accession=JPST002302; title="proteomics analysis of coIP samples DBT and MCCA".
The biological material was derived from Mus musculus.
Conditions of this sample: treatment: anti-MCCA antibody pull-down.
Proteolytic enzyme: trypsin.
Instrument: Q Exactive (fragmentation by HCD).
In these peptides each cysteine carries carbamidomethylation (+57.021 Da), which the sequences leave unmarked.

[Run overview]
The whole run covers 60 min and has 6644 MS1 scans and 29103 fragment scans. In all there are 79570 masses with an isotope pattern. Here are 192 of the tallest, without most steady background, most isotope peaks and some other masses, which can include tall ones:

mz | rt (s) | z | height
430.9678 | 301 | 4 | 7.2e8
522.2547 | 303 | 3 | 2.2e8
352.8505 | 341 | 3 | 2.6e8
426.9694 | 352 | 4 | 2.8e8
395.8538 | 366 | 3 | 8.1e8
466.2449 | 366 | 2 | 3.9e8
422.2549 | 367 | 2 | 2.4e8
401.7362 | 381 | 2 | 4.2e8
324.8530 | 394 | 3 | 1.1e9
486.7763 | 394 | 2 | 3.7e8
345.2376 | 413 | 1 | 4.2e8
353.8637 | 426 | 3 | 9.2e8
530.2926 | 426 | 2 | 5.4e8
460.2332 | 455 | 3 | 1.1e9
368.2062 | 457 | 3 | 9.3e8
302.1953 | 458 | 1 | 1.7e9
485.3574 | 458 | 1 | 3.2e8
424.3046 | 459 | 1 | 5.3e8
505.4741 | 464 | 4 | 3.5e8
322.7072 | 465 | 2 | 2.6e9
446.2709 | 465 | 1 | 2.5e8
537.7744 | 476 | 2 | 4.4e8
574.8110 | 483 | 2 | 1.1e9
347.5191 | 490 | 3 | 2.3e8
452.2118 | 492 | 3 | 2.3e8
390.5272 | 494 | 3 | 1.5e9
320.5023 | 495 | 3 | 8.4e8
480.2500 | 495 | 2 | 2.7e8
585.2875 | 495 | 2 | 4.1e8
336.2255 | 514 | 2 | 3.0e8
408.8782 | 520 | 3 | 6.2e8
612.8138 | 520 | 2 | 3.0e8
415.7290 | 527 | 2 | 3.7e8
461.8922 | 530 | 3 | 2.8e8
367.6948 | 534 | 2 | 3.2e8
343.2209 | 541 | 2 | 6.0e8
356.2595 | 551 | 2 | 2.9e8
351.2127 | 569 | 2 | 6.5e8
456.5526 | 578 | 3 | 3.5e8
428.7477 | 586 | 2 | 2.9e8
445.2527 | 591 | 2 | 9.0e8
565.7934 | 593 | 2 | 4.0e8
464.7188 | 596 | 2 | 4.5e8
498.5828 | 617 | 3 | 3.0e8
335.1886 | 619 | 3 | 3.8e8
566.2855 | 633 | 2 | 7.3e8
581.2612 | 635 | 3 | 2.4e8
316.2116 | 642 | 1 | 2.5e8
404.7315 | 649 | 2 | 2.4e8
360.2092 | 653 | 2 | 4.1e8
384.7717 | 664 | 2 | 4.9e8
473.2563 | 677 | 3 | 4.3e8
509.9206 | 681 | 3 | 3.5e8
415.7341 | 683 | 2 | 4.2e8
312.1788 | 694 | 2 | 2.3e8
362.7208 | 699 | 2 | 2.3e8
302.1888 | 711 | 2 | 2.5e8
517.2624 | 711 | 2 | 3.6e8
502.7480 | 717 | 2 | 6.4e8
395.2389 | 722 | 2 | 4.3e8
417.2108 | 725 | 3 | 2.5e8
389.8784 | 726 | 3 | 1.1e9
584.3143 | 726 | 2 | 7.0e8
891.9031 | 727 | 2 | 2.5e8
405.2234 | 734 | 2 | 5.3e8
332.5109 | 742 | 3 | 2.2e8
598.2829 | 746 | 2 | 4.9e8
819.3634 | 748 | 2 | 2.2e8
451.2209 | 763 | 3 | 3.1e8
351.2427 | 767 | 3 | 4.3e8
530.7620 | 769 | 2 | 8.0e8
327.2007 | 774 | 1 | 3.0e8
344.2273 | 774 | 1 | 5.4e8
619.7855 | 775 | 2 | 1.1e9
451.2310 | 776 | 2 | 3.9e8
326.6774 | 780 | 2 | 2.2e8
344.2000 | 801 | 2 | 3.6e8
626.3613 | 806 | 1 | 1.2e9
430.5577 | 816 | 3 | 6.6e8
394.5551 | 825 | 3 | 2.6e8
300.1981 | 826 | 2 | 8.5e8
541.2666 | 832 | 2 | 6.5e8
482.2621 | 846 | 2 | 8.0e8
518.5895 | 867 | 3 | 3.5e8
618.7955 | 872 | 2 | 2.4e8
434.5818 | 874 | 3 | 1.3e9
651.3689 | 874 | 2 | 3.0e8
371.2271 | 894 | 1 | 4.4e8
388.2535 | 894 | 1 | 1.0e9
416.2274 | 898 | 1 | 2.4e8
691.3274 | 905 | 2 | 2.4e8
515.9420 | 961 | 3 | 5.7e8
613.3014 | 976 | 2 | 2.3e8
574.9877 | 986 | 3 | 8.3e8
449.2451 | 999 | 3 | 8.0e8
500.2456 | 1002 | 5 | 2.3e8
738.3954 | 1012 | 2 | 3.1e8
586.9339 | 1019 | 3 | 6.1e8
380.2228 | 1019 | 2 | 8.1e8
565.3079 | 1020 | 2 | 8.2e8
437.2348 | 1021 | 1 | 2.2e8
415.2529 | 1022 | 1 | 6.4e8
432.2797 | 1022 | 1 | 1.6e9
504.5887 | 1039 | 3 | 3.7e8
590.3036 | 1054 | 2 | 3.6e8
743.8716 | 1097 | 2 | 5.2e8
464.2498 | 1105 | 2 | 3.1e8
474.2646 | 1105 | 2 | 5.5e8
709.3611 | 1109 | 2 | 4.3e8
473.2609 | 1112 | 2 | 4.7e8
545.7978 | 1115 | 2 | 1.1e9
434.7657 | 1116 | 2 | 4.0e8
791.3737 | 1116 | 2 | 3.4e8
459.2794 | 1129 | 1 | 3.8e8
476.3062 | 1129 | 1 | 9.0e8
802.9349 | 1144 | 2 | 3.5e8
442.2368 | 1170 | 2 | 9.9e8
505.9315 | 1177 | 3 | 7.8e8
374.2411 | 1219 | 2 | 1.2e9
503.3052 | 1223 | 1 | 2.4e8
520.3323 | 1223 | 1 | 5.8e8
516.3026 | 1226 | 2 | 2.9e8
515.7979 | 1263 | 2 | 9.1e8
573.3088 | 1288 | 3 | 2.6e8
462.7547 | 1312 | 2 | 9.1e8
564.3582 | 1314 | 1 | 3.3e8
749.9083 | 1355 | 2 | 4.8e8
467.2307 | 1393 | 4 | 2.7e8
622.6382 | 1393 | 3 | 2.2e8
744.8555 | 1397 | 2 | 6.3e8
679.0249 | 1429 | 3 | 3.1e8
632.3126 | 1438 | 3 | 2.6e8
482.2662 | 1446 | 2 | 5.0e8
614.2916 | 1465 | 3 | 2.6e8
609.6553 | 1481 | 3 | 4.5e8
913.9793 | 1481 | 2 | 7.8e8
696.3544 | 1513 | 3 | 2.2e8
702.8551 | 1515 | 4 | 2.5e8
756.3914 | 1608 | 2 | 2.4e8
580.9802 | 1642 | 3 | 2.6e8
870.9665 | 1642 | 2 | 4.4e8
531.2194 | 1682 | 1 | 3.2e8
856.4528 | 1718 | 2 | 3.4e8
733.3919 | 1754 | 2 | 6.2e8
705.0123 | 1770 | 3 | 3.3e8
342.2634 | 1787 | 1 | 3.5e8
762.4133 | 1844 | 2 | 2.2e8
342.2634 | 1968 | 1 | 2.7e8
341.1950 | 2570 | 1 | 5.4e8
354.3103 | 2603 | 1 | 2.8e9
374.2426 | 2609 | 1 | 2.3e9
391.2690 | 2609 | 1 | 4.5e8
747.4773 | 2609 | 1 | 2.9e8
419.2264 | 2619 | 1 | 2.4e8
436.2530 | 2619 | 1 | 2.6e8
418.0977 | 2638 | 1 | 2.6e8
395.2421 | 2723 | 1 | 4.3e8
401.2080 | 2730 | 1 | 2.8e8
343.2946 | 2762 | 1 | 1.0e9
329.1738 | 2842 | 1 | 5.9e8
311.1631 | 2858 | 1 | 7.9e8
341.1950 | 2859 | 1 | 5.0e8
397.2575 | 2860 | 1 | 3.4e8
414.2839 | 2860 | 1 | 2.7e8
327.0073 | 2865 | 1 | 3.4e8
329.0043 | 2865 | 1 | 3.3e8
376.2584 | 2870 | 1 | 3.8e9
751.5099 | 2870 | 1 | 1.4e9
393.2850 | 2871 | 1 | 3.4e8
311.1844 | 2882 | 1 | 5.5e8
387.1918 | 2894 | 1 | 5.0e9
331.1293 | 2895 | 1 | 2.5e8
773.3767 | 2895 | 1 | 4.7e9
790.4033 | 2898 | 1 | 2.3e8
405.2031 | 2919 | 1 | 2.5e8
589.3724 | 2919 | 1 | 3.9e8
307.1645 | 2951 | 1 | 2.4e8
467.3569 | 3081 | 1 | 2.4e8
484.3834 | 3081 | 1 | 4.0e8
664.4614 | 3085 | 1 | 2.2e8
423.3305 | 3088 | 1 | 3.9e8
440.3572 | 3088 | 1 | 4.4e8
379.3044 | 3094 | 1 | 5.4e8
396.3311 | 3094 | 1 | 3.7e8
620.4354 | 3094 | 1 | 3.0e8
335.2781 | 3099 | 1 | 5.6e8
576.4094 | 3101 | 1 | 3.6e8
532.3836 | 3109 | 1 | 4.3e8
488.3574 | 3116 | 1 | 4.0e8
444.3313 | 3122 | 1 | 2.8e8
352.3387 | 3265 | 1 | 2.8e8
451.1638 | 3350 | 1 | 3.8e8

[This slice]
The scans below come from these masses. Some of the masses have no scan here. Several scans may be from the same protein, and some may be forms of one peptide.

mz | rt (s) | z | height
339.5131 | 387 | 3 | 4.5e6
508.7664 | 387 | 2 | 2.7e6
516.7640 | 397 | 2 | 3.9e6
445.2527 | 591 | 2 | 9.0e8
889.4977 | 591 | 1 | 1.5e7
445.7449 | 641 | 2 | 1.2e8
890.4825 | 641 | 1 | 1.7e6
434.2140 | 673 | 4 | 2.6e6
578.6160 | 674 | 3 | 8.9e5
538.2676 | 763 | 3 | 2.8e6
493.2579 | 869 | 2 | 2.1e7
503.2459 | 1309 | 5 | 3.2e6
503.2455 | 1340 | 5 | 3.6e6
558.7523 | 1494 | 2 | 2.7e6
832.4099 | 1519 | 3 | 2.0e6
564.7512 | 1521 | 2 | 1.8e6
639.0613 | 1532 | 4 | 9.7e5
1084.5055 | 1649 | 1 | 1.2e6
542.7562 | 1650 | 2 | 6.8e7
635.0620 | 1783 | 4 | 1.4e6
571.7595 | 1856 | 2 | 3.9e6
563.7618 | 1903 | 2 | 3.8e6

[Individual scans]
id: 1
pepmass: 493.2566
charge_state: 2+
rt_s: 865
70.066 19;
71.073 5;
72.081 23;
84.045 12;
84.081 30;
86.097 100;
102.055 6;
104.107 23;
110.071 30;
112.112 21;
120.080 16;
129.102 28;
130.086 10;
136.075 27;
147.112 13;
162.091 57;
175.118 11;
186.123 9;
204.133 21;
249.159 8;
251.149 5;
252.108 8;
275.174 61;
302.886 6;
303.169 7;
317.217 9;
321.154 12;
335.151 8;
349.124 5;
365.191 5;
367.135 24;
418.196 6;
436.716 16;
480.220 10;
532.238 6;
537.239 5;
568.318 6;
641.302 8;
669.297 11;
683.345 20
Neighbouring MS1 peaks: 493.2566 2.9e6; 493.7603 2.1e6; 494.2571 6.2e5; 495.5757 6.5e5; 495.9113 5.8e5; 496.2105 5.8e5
Peak identities: y1 +K at 147.11, y2 +G at 204.13, y3 +L at 317.22, y5 +NH at 568.32, y6 +D at 683.35, b2 +[Delta:H(2)C(2)]-LY at 303.17, b3 +D at 418.20, b4 +N at 532.24, b5 +H at 669.30, b5(2+) at 335.15, y1-H2O at 129.10, y1-NH3 at 130.09, y2-H2O at 186.12, a1 at 112.11, a2 at 275.17, a5 at 641.30, int HL at 251.15, int NH at 252.11, int NHL at 365.19, int DNH at 367.14, int DNHL at 480.22, immonium K-NH3 at 84.08, immonium L/I at 86.10, immonium H at 110.07, immonium Y at 136.08
Leading candidate: [Delta:H(2)C(2)]-LYDNHLGK (medium)

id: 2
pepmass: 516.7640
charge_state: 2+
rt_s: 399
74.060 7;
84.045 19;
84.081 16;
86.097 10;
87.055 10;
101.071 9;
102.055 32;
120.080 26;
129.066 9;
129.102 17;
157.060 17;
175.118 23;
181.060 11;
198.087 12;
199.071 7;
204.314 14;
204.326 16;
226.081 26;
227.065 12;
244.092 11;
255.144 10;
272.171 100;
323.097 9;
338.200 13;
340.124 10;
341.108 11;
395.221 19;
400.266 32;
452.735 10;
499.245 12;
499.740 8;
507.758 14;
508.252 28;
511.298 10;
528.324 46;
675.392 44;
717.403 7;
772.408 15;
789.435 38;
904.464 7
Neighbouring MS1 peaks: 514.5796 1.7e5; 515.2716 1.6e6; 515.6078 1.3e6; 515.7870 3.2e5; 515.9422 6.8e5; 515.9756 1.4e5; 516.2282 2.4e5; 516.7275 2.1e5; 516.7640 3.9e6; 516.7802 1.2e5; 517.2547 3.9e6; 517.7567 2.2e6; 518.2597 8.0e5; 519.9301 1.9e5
Peak identities: y1 +R at 175.12, y2 +P at 272.17, y3 +K at 400.27, y4 +Q at 528.32, y5 +F at 675.39, y5(2+) at 338.20, y6 +N at 789.44, y6(2+) at 395.22, b2 +[Acetyl]-SN at 244.09, y2-NH3 at 255.14, y4-NH3 at 511.30, y6-NH3 at 772.41, b2-H2O at 226.08, b2-NH3 at 227.07, b3-H2O at 340.12, b3-NH3 at 341.11, a1 at 102.06, precursor-H2O(2+) at 507.76, precursor-NH3(2+) at 508.25, immonium Q-NH3 at 84.05, immonium K-NH3 at 84.08, immonium N at 87.06, immonium Q at 101.07, immonium F at 120.08
Leading candidate: [Acetyl]-SNNFQKPR (medium)

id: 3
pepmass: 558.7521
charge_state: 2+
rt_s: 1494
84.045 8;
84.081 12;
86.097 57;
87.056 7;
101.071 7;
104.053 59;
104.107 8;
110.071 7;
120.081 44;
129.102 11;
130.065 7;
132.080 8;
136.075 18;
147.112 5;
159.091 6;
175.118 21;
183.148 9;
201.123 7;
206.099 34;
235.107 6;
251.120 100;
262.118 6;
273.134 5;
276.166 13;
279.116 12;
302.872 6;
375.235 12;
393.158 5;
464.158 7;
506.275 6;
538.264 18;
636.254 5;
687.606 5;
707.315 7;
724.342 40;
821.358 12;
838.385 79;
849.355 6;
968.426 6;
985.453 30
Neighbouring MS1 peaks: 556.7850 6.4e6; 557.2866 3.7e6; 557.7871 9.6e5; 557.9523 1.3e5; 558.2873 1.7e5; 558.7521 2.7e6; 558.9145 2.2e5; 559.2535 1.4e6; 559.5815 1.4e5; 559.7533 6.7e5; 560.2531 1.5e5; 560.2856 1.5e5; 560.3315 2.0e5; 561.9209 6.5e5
Peak identities: y1 +R at 175.12, y2 +T at 276.17, y3 +V at 375.24, y4 +M[Dioxidation] at 538.26, y5 +W at 724.34, y6 +N at 838.39, y7 +F at 985.45, b2 +MF at 279.12, b3 +N at 393.16, y5-NH3 at 707.32, y6-NH3 at 821.36, y7-NH3 at 968.43, a2 at 251.12, int VT at 201.12, int FN at 262.12, int NWM[Dioxidation] at 464.16, immonium N at 87.06, immonium M at 104.05, immonium F at 120.08, immonium W at 159.09
Leading candidate: MFNWM[Dioxidation]VTR (low) / MFNW[Dioxidation]MVTR (very low)

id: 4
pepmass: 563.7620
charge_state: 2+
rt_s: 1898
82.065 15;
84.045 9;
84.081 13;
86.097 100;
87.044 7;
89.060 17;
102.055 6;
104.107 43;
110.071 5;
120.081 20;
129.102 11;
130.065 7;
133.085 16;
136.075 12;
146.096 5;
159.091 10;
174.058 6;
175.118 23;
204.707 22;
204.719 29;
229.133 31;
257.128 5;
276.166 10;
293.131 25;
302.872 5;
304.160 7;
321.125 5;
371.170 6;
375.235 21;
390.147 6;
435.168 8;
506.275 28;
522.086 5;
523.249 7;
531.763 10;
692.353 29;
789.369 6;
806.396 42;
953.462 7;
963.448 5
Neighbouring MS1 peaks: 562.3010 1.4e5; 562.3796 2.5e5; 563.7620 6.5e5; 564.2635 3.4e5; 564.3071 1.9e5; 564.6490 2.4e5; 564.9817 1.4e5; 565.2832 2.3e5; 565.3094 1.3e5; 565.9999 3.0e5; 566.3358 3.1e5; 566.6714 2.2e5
Peak identities: y1 +R at 175.12, y2 +T at 276.17, y3 +V at 375.24, y4 +M at 506.28, y5 +W at 692.35, y6 +N at 806.40, y7 +F at 953.46, b1 +[Acetyl]-M at 174.06, b2 +F at 321.13, b3 +N at 435.17, y6-NH3 at 789.37, a2 at 293.13, immonium F at 120.08, immonium W at 159.09
Leading candidate: [Acetyl]-MFNWMVTR (fairly high)

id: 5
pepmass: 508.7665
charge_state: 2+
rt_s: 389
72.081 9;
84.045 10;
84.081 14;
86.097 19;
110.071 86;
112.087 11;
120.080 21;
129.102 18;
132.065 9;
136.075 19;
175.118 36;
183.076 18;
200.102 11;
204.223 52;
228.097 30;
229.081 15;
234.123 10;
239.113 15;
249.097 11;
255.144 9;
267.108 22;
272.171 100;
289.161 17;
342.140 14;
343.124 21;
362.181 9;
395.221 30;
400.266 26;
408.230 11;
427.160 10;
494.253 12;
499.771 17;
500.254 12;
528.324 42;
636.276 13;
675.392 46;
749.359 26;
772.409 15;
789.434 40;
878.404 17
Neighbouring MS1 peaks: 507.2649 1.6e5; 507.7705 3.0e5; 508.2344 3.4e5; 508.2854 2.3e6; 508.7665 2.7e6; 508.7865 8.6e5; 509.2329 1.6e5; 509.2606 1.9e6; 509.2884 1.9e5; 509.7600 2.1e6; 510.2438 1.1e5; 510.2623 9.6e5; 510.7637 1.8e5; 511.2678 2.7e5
Peak identities: y1 +R at 175.12, y2 +P at 272.17, y3 +K at 400.27, y4 +Q at 528.32, y5 +F at 675.39, y6 +N at 789.43, y6(2+) at 395.22, b2 +[Delta:H(2)C(2)]-SN at 228.10, b3 +N at 342.14, y2-NH3 at 255.14, y6-NH3 at 772.41, a2 at 200.10, precursor-NH3(2+) at 500.25, immonium Q-NH3 at 84.05, immonium K-NH3 at 84.08, immonium R-NH3 at 112.09, immonium F at 120.08
Leading candidate: [Delta:H(2)C(2)]-SNNFQKPR (fairly high)

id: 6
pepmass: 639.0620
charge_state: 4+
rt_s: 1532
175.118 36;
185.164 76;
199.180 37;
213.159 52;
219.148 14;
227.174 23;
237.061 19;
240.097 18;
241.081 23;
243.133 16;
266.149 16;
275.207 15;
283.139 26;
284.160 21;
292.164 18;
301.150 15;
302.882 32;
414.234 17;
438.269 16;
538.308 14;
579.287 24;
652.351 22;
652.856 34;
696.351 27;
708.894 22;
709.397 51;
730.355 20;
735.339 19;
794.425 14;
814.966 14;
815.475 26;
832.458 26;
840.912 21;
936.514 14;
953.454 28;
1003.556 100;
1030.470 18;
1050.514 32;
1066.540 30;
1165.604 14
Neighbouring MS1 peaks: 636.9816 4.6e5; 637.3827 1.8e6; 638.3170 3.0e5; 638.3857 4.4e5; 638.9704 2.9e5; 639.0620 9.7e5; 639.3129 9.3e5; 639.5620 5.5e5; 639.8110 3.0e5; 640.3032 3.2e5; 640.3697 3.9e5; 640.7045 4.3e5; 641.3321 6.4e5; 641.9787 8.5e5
Peak identities: y2 +KK at 275.21, y3 +Y at 438.27, y5 +EE at 696.35, y7 +EQ at 953.45, y8 +L at 1066.54, y9 +V at 1165.60, y11(2+) +M[Oxidation]F at 730.36, b2 +[Acetyl]-LQ at 284.16, b2-H2O at 266.15, b11-H2O(2+) at 735.34
Leading candidate: [Acetyl]-LQQFFNHHM[Oxidation]FVLEQEEYKK (very low)

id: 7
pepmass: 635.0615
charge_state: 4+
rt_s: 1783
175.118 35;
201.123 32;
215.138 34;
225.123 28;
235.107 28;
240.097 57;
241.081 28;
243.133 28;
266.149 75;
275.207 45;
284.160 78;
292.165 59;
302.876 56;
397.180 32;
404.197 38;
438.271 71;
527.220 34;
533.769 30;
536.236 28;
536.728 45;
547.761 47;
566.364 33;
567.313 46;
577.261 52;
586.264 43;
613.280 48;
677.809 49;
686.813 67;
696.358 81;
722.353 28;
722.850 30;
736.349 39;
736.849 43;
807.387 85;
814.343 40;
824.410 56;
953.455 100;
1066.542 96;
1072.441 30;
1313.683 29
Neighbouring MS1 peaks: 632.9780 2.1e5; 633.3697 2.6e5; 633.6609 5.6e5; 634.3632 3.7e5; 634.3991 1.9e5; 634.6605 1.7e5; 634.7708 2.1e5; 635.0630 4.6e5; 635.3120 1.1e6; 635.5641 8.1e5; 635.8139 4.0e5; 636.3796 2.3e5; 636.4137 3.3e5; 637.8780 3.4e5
Peak identities: y2 +KK at 275.21, y3 +Y at 438.27, y4 +E at 567.31, y5 +E at 696.36, y6 +Q at 824.41, y7 +E at 953.46, y8 +L at 1066.54, y8(2+) at 533.77, y11(2+) +MFV at 722.35, b2 +[Acetyl]-LQ at 284.16, b8(2+) at 547.76, b9(2+) +M at 613.28, b10(2+) +F at 686.81, b11(2+) +V at 736.35, y6-NH3 at 807.39, y6-NH3(2+) at 404.20, b2-H2O at 266.15, b10-H2O(2+) at 677.81, int LE-CO at 215.14, int LE-H2O at 225.12, int LE at 243.13, int YK at 292.17, int FNHH at 536.24, y11(2+) M+1 at 722.85, b11(2+) M+1 at 736.85
Leading candidate: [Acetyl]-LQQFFNHHMFVLEQEEYKK (medium)

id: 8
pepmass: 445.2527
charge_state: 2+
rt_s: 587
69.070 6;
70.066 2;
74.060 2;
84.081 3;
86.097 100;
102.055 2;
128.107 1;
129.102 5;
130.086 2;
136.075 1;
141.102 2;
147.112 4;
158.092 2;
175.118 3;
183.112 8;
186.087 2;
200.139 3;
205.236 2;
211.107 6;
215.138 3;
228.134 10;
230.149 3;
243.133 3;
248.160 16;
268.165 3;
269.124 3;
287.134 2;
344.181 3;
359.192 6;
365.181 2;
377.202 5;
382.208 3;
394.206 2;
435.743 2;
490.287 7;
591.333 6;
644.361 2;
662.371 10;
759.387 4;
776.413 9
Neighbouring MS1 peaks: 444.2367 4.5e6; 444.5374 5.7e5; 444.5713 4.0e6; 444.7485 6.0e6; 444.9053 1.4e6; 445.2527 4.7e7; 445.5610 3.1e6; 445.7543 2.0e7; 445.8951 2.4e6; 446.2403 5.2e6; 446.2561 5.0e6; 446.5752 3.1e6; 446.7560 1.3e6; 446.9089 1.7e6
Peak identities: y1 +K at 147.11, y2 +T at 248.16, y3 +E at 377.20, y4 +L at 490.29, y5 +T at 591.33, y6 +A at 662.37, y7 +N at 776.41, b2 +IN at 228.13, y1-H2O at 129.10, y1-NH3 at 130.09, y2-H2O at 230.15, y3-H2O at 359.19, y6-H2O at 644.36, y7-NH3 at 759.39, b2-NH3 at 211.11, b4-H2O at 382.21, a2 at 200.14, int NA-CO at 158.09, int NA at 186.09, int TL at 215.14, int LE at 243.13, int NAT-H2O at 269.12, int NAT at 287.13, int TLE at 344.18, immonium T at 74.06, immonium K-NH3 at 84.08, immonium L/I at 86.10, immonium E at 102.06
Leading candidate: INATLETK (high)

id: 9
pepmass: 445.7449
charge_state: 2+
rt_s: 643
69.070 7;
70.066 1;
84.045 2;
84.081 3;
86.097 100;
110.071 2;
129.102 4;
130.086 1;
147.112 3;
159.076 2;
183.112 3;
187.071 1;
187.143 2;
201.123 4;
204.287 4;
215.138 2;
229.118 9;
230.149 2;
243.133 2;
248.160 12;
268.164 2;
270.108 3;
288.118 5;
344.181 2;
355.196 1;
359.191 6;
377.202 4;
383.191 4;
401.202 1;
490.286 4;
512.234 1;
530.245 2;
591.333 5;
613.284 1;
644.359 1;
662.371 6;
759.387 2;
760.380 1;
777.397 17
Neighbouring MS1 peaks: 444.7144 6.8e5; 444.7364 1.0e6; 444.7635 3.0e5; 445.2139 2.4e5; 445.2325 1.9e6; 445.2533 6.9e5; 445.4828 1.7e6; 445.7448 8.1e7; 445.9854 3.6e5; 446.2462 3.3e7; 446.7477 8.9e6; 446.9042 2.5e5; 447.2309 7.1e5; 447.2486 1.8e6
Relative to scan 8, this peptide measures about 0.98 Da heavier. The peaks in common include scan 8's y1, y2, y3, y4, y5 and y6. Moved by the same mass: that scan's b2 to 229.12, y7 to 777.40.
Peak identities: y1 +K at 147.11, y2 +T at 248.16, y3 +E at 377.20, y4 +L at 490.29, y5 +T at 591.33, y6 +A at 662.37, y7 +N[Deamidated] at 777.40, b2 +IN[Deamidated] at 229.12, b4 +AT at 401.20, y1-H2O at 129.10, y1-NH3 at 130.09, y2-H2O at 230.15, y3-H2O at 359.19, y6-H2O at 644.36, y7-H2O at 759.39, b4-H2O at 383.19, a2 at 201.12, int N[Deamidated]A-CO at 159.08, int N[Deamidated]A at 187.07, int TL-CO at 187.14, int TL at 215.14, int LE at 243.13, int N[Deamidated]AT-H2O at 270.11, int N[Deamidated]AT at 288.12, int TLE at 344.18, immonium E-H2O at 84.05, immonium K-NH3 at 84.08, immonium L/I at 86.10
Leading candidate: IN[Deamidated]ATLETK (high)

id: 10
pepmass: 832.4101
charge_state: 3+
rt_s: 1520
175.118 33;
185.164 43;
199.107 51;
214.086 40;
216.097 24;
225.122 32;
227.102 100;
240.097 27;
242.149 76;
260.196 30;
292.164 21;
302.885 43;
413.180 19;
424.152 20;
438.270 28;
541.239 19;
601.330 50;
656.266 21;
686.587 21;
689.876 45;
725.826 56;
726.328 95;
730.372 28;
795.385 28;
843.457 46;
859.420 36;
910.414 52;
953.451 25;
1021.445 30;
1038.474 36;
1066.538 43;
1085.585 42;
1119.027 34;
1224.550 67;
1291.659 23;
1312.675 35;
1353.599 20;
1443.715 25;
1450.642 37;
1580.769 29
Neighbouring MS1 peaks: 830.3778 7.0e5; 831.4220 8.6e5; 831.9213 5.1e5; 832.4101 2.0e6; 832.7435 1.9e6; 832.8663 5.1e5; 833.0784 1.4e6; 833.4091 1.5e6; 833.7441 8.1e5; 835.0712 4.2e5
Peak identities: y3 +YKK at 438.27, y7 at 953.45, y8 +L at 1066.54, y10 +FV at 1312.68, y11 +M at 1443.72, y12 +H at 1580.77, y13(2+) +H at 859.42, b2 +LQ at 242.15, y17-NH3(2+) at 1119.03, b2-NH3 at 225.12
Leading candidate: LQQFFNHHMFVLEQEEYKK (fairly high)

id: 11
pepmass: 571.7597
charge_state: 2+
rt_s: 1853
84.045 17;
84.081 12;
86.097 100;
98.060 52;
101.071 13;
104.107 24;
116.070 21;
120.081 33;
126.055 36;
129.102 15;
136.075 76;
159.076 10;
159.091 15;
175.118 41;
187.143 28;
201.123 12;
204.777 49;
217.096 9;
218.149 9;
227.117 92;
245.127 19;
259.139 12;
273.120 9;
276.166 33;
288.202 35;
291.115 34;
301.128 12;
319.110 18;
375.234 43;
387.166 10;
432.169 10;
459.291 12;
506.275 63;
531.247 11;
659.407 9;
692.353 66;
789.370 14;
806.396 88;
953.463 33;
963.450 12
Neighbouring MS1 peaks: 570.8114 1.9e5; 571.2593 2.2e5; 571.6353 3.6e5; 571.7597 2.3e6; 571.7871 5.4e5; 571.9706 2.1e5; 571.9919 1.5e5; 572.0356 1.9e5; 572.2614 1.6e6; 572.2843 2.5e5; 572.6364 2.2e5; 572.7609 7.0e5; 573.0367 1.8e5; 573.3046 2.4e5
Against scan 4, the neutral mass is about 16.00 Da heavier. Recurring here: that scan's y1, y2, y3, y4, y5, y6 and y7.
Peak identities: y1 +R at 175.12, y2 +T at 276.17, y3 +V at 375.23, y4 +M at 506.28, y5 +W at 692.35, y6 +N at 806.40, y7 +F at 953.46, y2-NH3 at 259.14, y4-NH3(2+) at 245.13, y6-NH3 at 789.37, b2-H2O at 319.11, b3-CH4SO at 387.17, int NWM at 432.17, immonium F at 120.08, immonium W at 159.09
Leading candidate: [Acetyl]-M[Oxidation]FNWMVTR (fairly high)

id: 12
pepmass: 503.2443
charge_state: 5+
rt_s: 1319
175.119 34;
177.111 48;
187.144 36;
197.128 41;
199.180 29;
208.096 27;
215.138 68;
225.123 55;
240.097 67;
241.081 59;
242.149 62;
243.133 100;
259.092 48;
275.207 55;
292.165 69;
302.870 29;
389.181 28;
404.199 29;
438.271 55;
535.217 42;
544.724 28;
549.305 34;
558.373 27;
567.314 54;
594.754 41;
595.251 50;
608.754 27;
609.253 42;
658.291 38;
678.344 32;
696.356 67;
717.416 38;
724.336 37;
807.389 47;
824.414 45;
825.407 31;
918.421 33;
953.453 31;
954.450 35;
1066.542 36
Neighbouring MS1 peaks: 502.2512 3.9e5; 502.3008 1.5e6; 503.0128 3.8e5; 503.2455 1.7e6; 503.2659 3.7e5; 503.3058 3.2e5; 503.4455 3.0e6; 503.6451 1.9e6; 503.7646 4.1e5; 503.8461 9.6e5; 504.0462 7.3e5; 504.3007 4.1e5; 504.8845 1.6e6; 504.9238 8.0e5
Peak identities: y2 +KK at 275.21, y3 +Y at 438.27, y4 +E at 567.31, y5 +E at 696.36, y6 +Q at 824.41, y7 +E at 953.45, y8 +L at 1066.54, b2 +LQ at 242.15, y4-H2O at 549.31, y5-H2O at 678.34, y6-NH3 at 807.39, y6-NH3(2+) at 404.20, b2-NH3 at 225.12, y7 M+1 at 954.45
Leading candidate: LQQ[Deamidated]FFNHHM[Oxidation]FVLEQEEYKK (low) / LQQFFN[Deamidated]HHM[Oxidation]FVLEQEEYKK (very low) / LQ[Deamidated]QFFNHHM[Oxidation]FVLEQEEYKK (very low) / LQQFFNHHM[Oxidation]FVLEQEEYKK at M+1 (very low)

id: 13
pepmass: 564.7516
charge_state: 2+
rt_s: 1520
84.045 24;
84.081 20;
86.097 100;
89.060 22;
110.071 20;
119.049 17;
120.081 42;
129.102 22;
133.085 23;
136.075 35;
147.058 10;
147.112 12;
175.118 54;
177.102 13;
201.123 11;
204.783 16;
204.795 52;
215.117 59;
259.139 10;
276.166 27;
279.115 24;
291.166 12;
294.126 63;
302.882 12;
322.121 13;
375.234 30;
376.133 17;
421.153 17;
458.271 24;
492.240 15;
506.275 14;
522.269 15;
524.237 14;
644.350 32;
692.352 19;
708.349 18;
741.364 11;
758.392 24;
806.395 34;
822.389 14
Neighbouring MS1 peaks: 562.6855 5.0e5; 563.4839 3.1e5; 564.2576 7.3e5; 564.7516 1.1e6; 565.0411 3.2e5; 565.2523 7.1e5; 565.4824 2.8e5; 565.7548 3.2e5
Relative to scan 11, the neutral mass is about 14.02 Da lighter. The peaks in common include scan 11's y1, y2 and y3.
Peak identities: y1 +R at 175.12, y2 +T at 276.17, y3 +V at 375.23, y4 +M[Oxidation] at 522.27, y5 +W at 708.35, y6 +N at 822.39, b3 +[Formyl]-MFN at 421.15, y2-NH3 at 259.14, y4-CH4SO at 458.27, y5-CH4SO at 644.35, y6-CH4SO at 758.39, a2 at 279.12, immonium F at 120.08
Leading candidate: [Formyl]-MFNWM[Oxidation]VTR (medium) / [Formyl]-MFNW[Oxidation]MVTR (very low)

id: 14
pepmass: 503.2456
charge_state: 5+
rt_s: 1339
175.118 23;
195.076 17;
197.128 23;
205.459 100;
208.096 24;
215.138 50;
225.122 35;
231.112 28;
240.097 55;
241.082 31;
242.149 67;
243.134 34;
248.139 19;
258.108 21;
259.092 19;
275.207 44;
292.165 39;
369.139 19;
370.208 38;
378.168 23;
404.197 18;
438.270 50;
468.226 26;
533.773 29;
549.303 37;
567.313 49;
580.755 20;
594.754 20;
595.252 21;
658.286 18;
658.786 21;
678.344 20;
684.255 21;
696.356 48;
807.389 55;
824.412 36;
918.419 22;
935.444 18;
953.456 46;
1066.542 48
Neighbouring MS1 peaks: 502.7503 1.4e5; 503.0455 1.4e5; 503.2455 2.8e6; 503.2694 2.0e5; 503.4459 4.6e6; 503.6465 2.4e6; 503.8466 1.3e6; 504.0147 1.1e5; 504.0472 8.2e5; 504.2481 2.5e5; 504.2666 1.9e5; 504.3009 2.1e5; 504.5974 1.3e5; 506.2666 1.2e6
Relative to scan 10, this peptide measures about 16.98 Da heavier. Recurring here: scan 10's b2, y3, y7 and y8.
Peak identities: y2 +KK at 275.21, y3 +Y at 438.27, y4 +E at 567.31, y5 +E at 696.36, y6 +Q at 824.41, y7 +E at 953.46, y8 +L at 1066.54, y8(2+) at 533.77, b2 +LQ at 242.15, b3 +Q at 370.21, y4-H2O at 549.30, y5-H2O at 678.34, y6-NH3 at 807.39, y6-NH3(2+) at 404.20, y7-H2O at 935.44, y7-H2O(2+) at 468.23, b2-NH3 at 225.12, int LE-CO at 215.14, int EQ-H2O at 240.10, int EE-H2O at 241.08, int LE at 243.13, int EQ at 258.11, int EE at 259.09, int YK at 292.17
Leading candidate: LQQFFN[Deamidated]HHM[Oxidation]FVLEQEEYKK (medium) / LQQFFNHHM[Oxidation]FVLEQEEYKK at M+1 (very low)

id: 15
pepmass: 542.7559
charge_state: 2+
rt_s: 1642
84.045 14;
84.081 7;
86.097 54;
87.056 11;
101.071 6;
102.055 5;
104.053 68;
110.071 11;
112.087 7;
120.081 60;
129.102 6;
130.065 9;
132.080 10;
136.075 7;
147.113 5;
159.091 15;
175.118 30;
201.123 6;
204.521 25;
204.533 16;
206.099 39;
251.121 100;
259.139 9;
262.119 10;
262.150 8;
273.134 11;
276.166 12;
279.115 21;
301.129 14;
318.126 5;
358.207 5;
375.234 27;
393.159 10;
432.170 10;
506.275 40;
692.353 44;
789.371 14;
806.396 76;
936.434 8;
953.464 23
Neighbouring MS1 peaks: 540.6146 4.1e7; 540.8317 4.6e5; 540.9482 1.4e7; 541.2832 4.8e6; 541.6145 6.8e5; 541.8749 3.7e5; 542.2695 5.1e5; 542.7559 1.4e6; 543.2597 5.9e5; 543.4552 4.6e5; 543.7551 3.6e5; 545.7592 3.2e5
Relative to scan 4, this peptide measures about 42.01 Da lighter. Shared peaks include scan 4's y1, y2, y3, y4, y5, y6 and y7. Moved by the same mass: that scan's b2 to 279.12, b3 to 393.16.
Peak identities: y1 +R at 175.12, y2 +T at 276.17, y3 +V at 375.23, y4 +M at 506.28, y5 +W at 692.35, y6 +N at 806.40, y7 +F at 953.46, b2 +MF at 279.12, b3 +N at 393.16, y2-NH3 at 259.14, y3-NH3 at 358.21, y6-NH3 at 789.37, y7-NH3 at 936.43, a2 at 251.12, int VT at 201.12, int FN at 262.12, int NW-CO at 273.13, int NW at 301.13, int WM at 318.13, int NWM at 432.17, immonium N at 87.06, immonium M at 104.05, immonium R-NH3 at 112.09, immonium F at 120.08, immonium W at 159.09
Leading candidate: MFNWMVTR (high)

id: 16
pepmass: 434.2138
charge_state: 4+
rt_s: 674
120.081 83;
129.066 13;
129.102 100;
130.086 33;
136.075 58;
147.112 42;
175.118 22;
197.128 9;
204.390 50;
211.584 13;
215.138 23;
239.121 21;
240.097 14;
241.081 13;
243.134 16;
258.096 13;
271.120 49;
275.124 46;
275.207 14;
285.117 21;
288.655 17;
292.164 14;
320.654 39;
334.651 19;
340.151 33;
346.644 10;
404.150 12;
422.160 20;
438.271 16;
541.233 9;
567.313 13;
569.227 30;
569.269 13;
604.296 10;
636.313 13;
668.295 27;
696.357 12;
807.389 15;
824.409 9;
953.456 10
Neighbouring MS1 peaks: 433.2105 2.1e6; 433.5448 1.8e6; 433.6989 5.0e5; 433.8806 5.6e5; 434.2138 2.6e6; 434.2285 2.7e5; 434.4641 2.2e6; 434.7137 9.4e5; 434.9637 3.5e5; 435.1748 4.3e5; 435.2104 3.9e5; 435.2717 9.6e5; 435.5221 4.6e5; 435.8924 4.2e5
Peak identities: y1 +K at 147.11, y2 +K at 275.21, y3 +Y at 438.27, y4 +E at 567.31, y5 +E at 696.36, y6 +Q at 824.41, y7 +E at 953.46, b2 +HH at 275.12, b3 +M[Oxidation] at 422.16, b3(2+) at 211.58, b4 +F at 569.23, b4(2+) at 285.12, b5 +V at 668.30, b5(2+) at 334.65, y1-H2O at 129.10, y1-NH3 at 130.09, y6-NH3 at 807.39, b3-H2O at 404.15, b5-CH4SO at 604.30, a4 at 541.23, int LE-CO at 215.14, int LE at 243.13, int YK at 292.16, immonium F at 120.08, immonium Y at 136.08
Leading candidate: HHM[Oxidation]FVLEQEEYKK (high)

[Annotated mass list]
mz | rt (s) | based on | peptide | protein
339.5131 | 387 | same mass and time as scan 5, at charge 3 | [Delta:H(2)C(2)]-SNNFQKPR | Myh6 (or a close relative)
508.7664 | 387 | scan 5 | [Delta:H(2)C(2)]-SNNFQKPR | Myh6 (or a close relative)
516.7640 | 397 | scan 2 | [Acetyl]-SNNFQKPR (uncertain) | Myh6 (or a close relative), if the peptide is right
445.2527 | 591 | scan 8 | INATLETK | Myh6 (or a close relative)
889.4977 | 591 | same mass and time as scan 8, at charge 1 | INATLETK | Myh6 (or a close relative)
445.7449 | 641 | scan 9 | IN[Deamidated]ATLETK | Myh6 (or a close relative)
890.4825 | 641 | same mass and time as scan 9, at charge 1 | IN[Deamidated]ATLETK | Myh6 (or a close relative)
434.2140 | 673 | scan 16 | HHM[Oxidation]FVLEQEEYKK | Myh6 (or a close relative)
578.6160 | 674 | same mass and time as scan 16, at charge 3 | HHM[Oxidation]FVLEQEEYKK | Myh6 (or a close relative)
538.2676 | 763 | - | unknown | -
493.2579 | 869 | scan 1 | [Delta:H(2)C(2)]-LYDNHLGK (uncertain) | Myh6 (or a close relative), if the peptide is right
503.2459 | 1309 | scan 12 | LQQ[Deamidated]FFNHHM[Oxidation]FVLEQEEYKK (modification uncertain) | Myh6 (or a close relative)
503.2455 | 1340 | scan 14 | LQQFFN[Deamidated]HHM[Oxidation]FVLEQEEYKK (uncertain) | Myh6 (or a close relative)
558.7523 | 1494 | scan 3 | MFNWM[Dioxidation]VTR (site uncertain) | Myh6 (or a close relative)
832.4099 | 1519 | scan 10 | LQQFFNHHMFVLEQEEYKK | Myh6 (or a close relative)
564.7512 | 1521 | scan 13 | [Formyl]-MFNWM[Oxidation]VTR (site uncertain) | Myh6 (or a close relative)
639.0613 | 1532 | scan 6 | [Acetyl]-LQQFFNHHM[Oxidation]FVLEQEEYKK (only a guess) | Myh6 (or a close relative), if the peptide is right
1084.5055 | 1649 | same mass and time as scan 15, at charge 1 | MFNWMVTR | Myh6 (or a close relative)
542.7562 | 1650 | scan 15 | MFNWMVTR | Myh6 (or a close relative)
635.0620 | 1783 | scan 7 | [Acetyl]-LQQFFNHHMFVLEQEEYKK (uncertain) | Myh6 (or a close relative), if the peptide is right
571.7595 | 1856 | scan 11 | [Acetyl]-M[Oxidation]FNWMVTR | Myh6 (or a close relative)
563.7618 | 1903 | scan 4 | [Acetyl]-MFNWMVTR | Myh6 (or a close relative)

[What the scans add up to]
- Scans 3, 4, 5, 8, 9, 10, 11, 12, 13, 14, 15 and 16: 5 peptides of Myosin-6 (Myh6, Q02566). These scans cover residues 436-451, 486-504 and 561-568 of its 1938 residues. Each could also come from a close relative. Scans 1, 2, 6 and 7 may belong here too.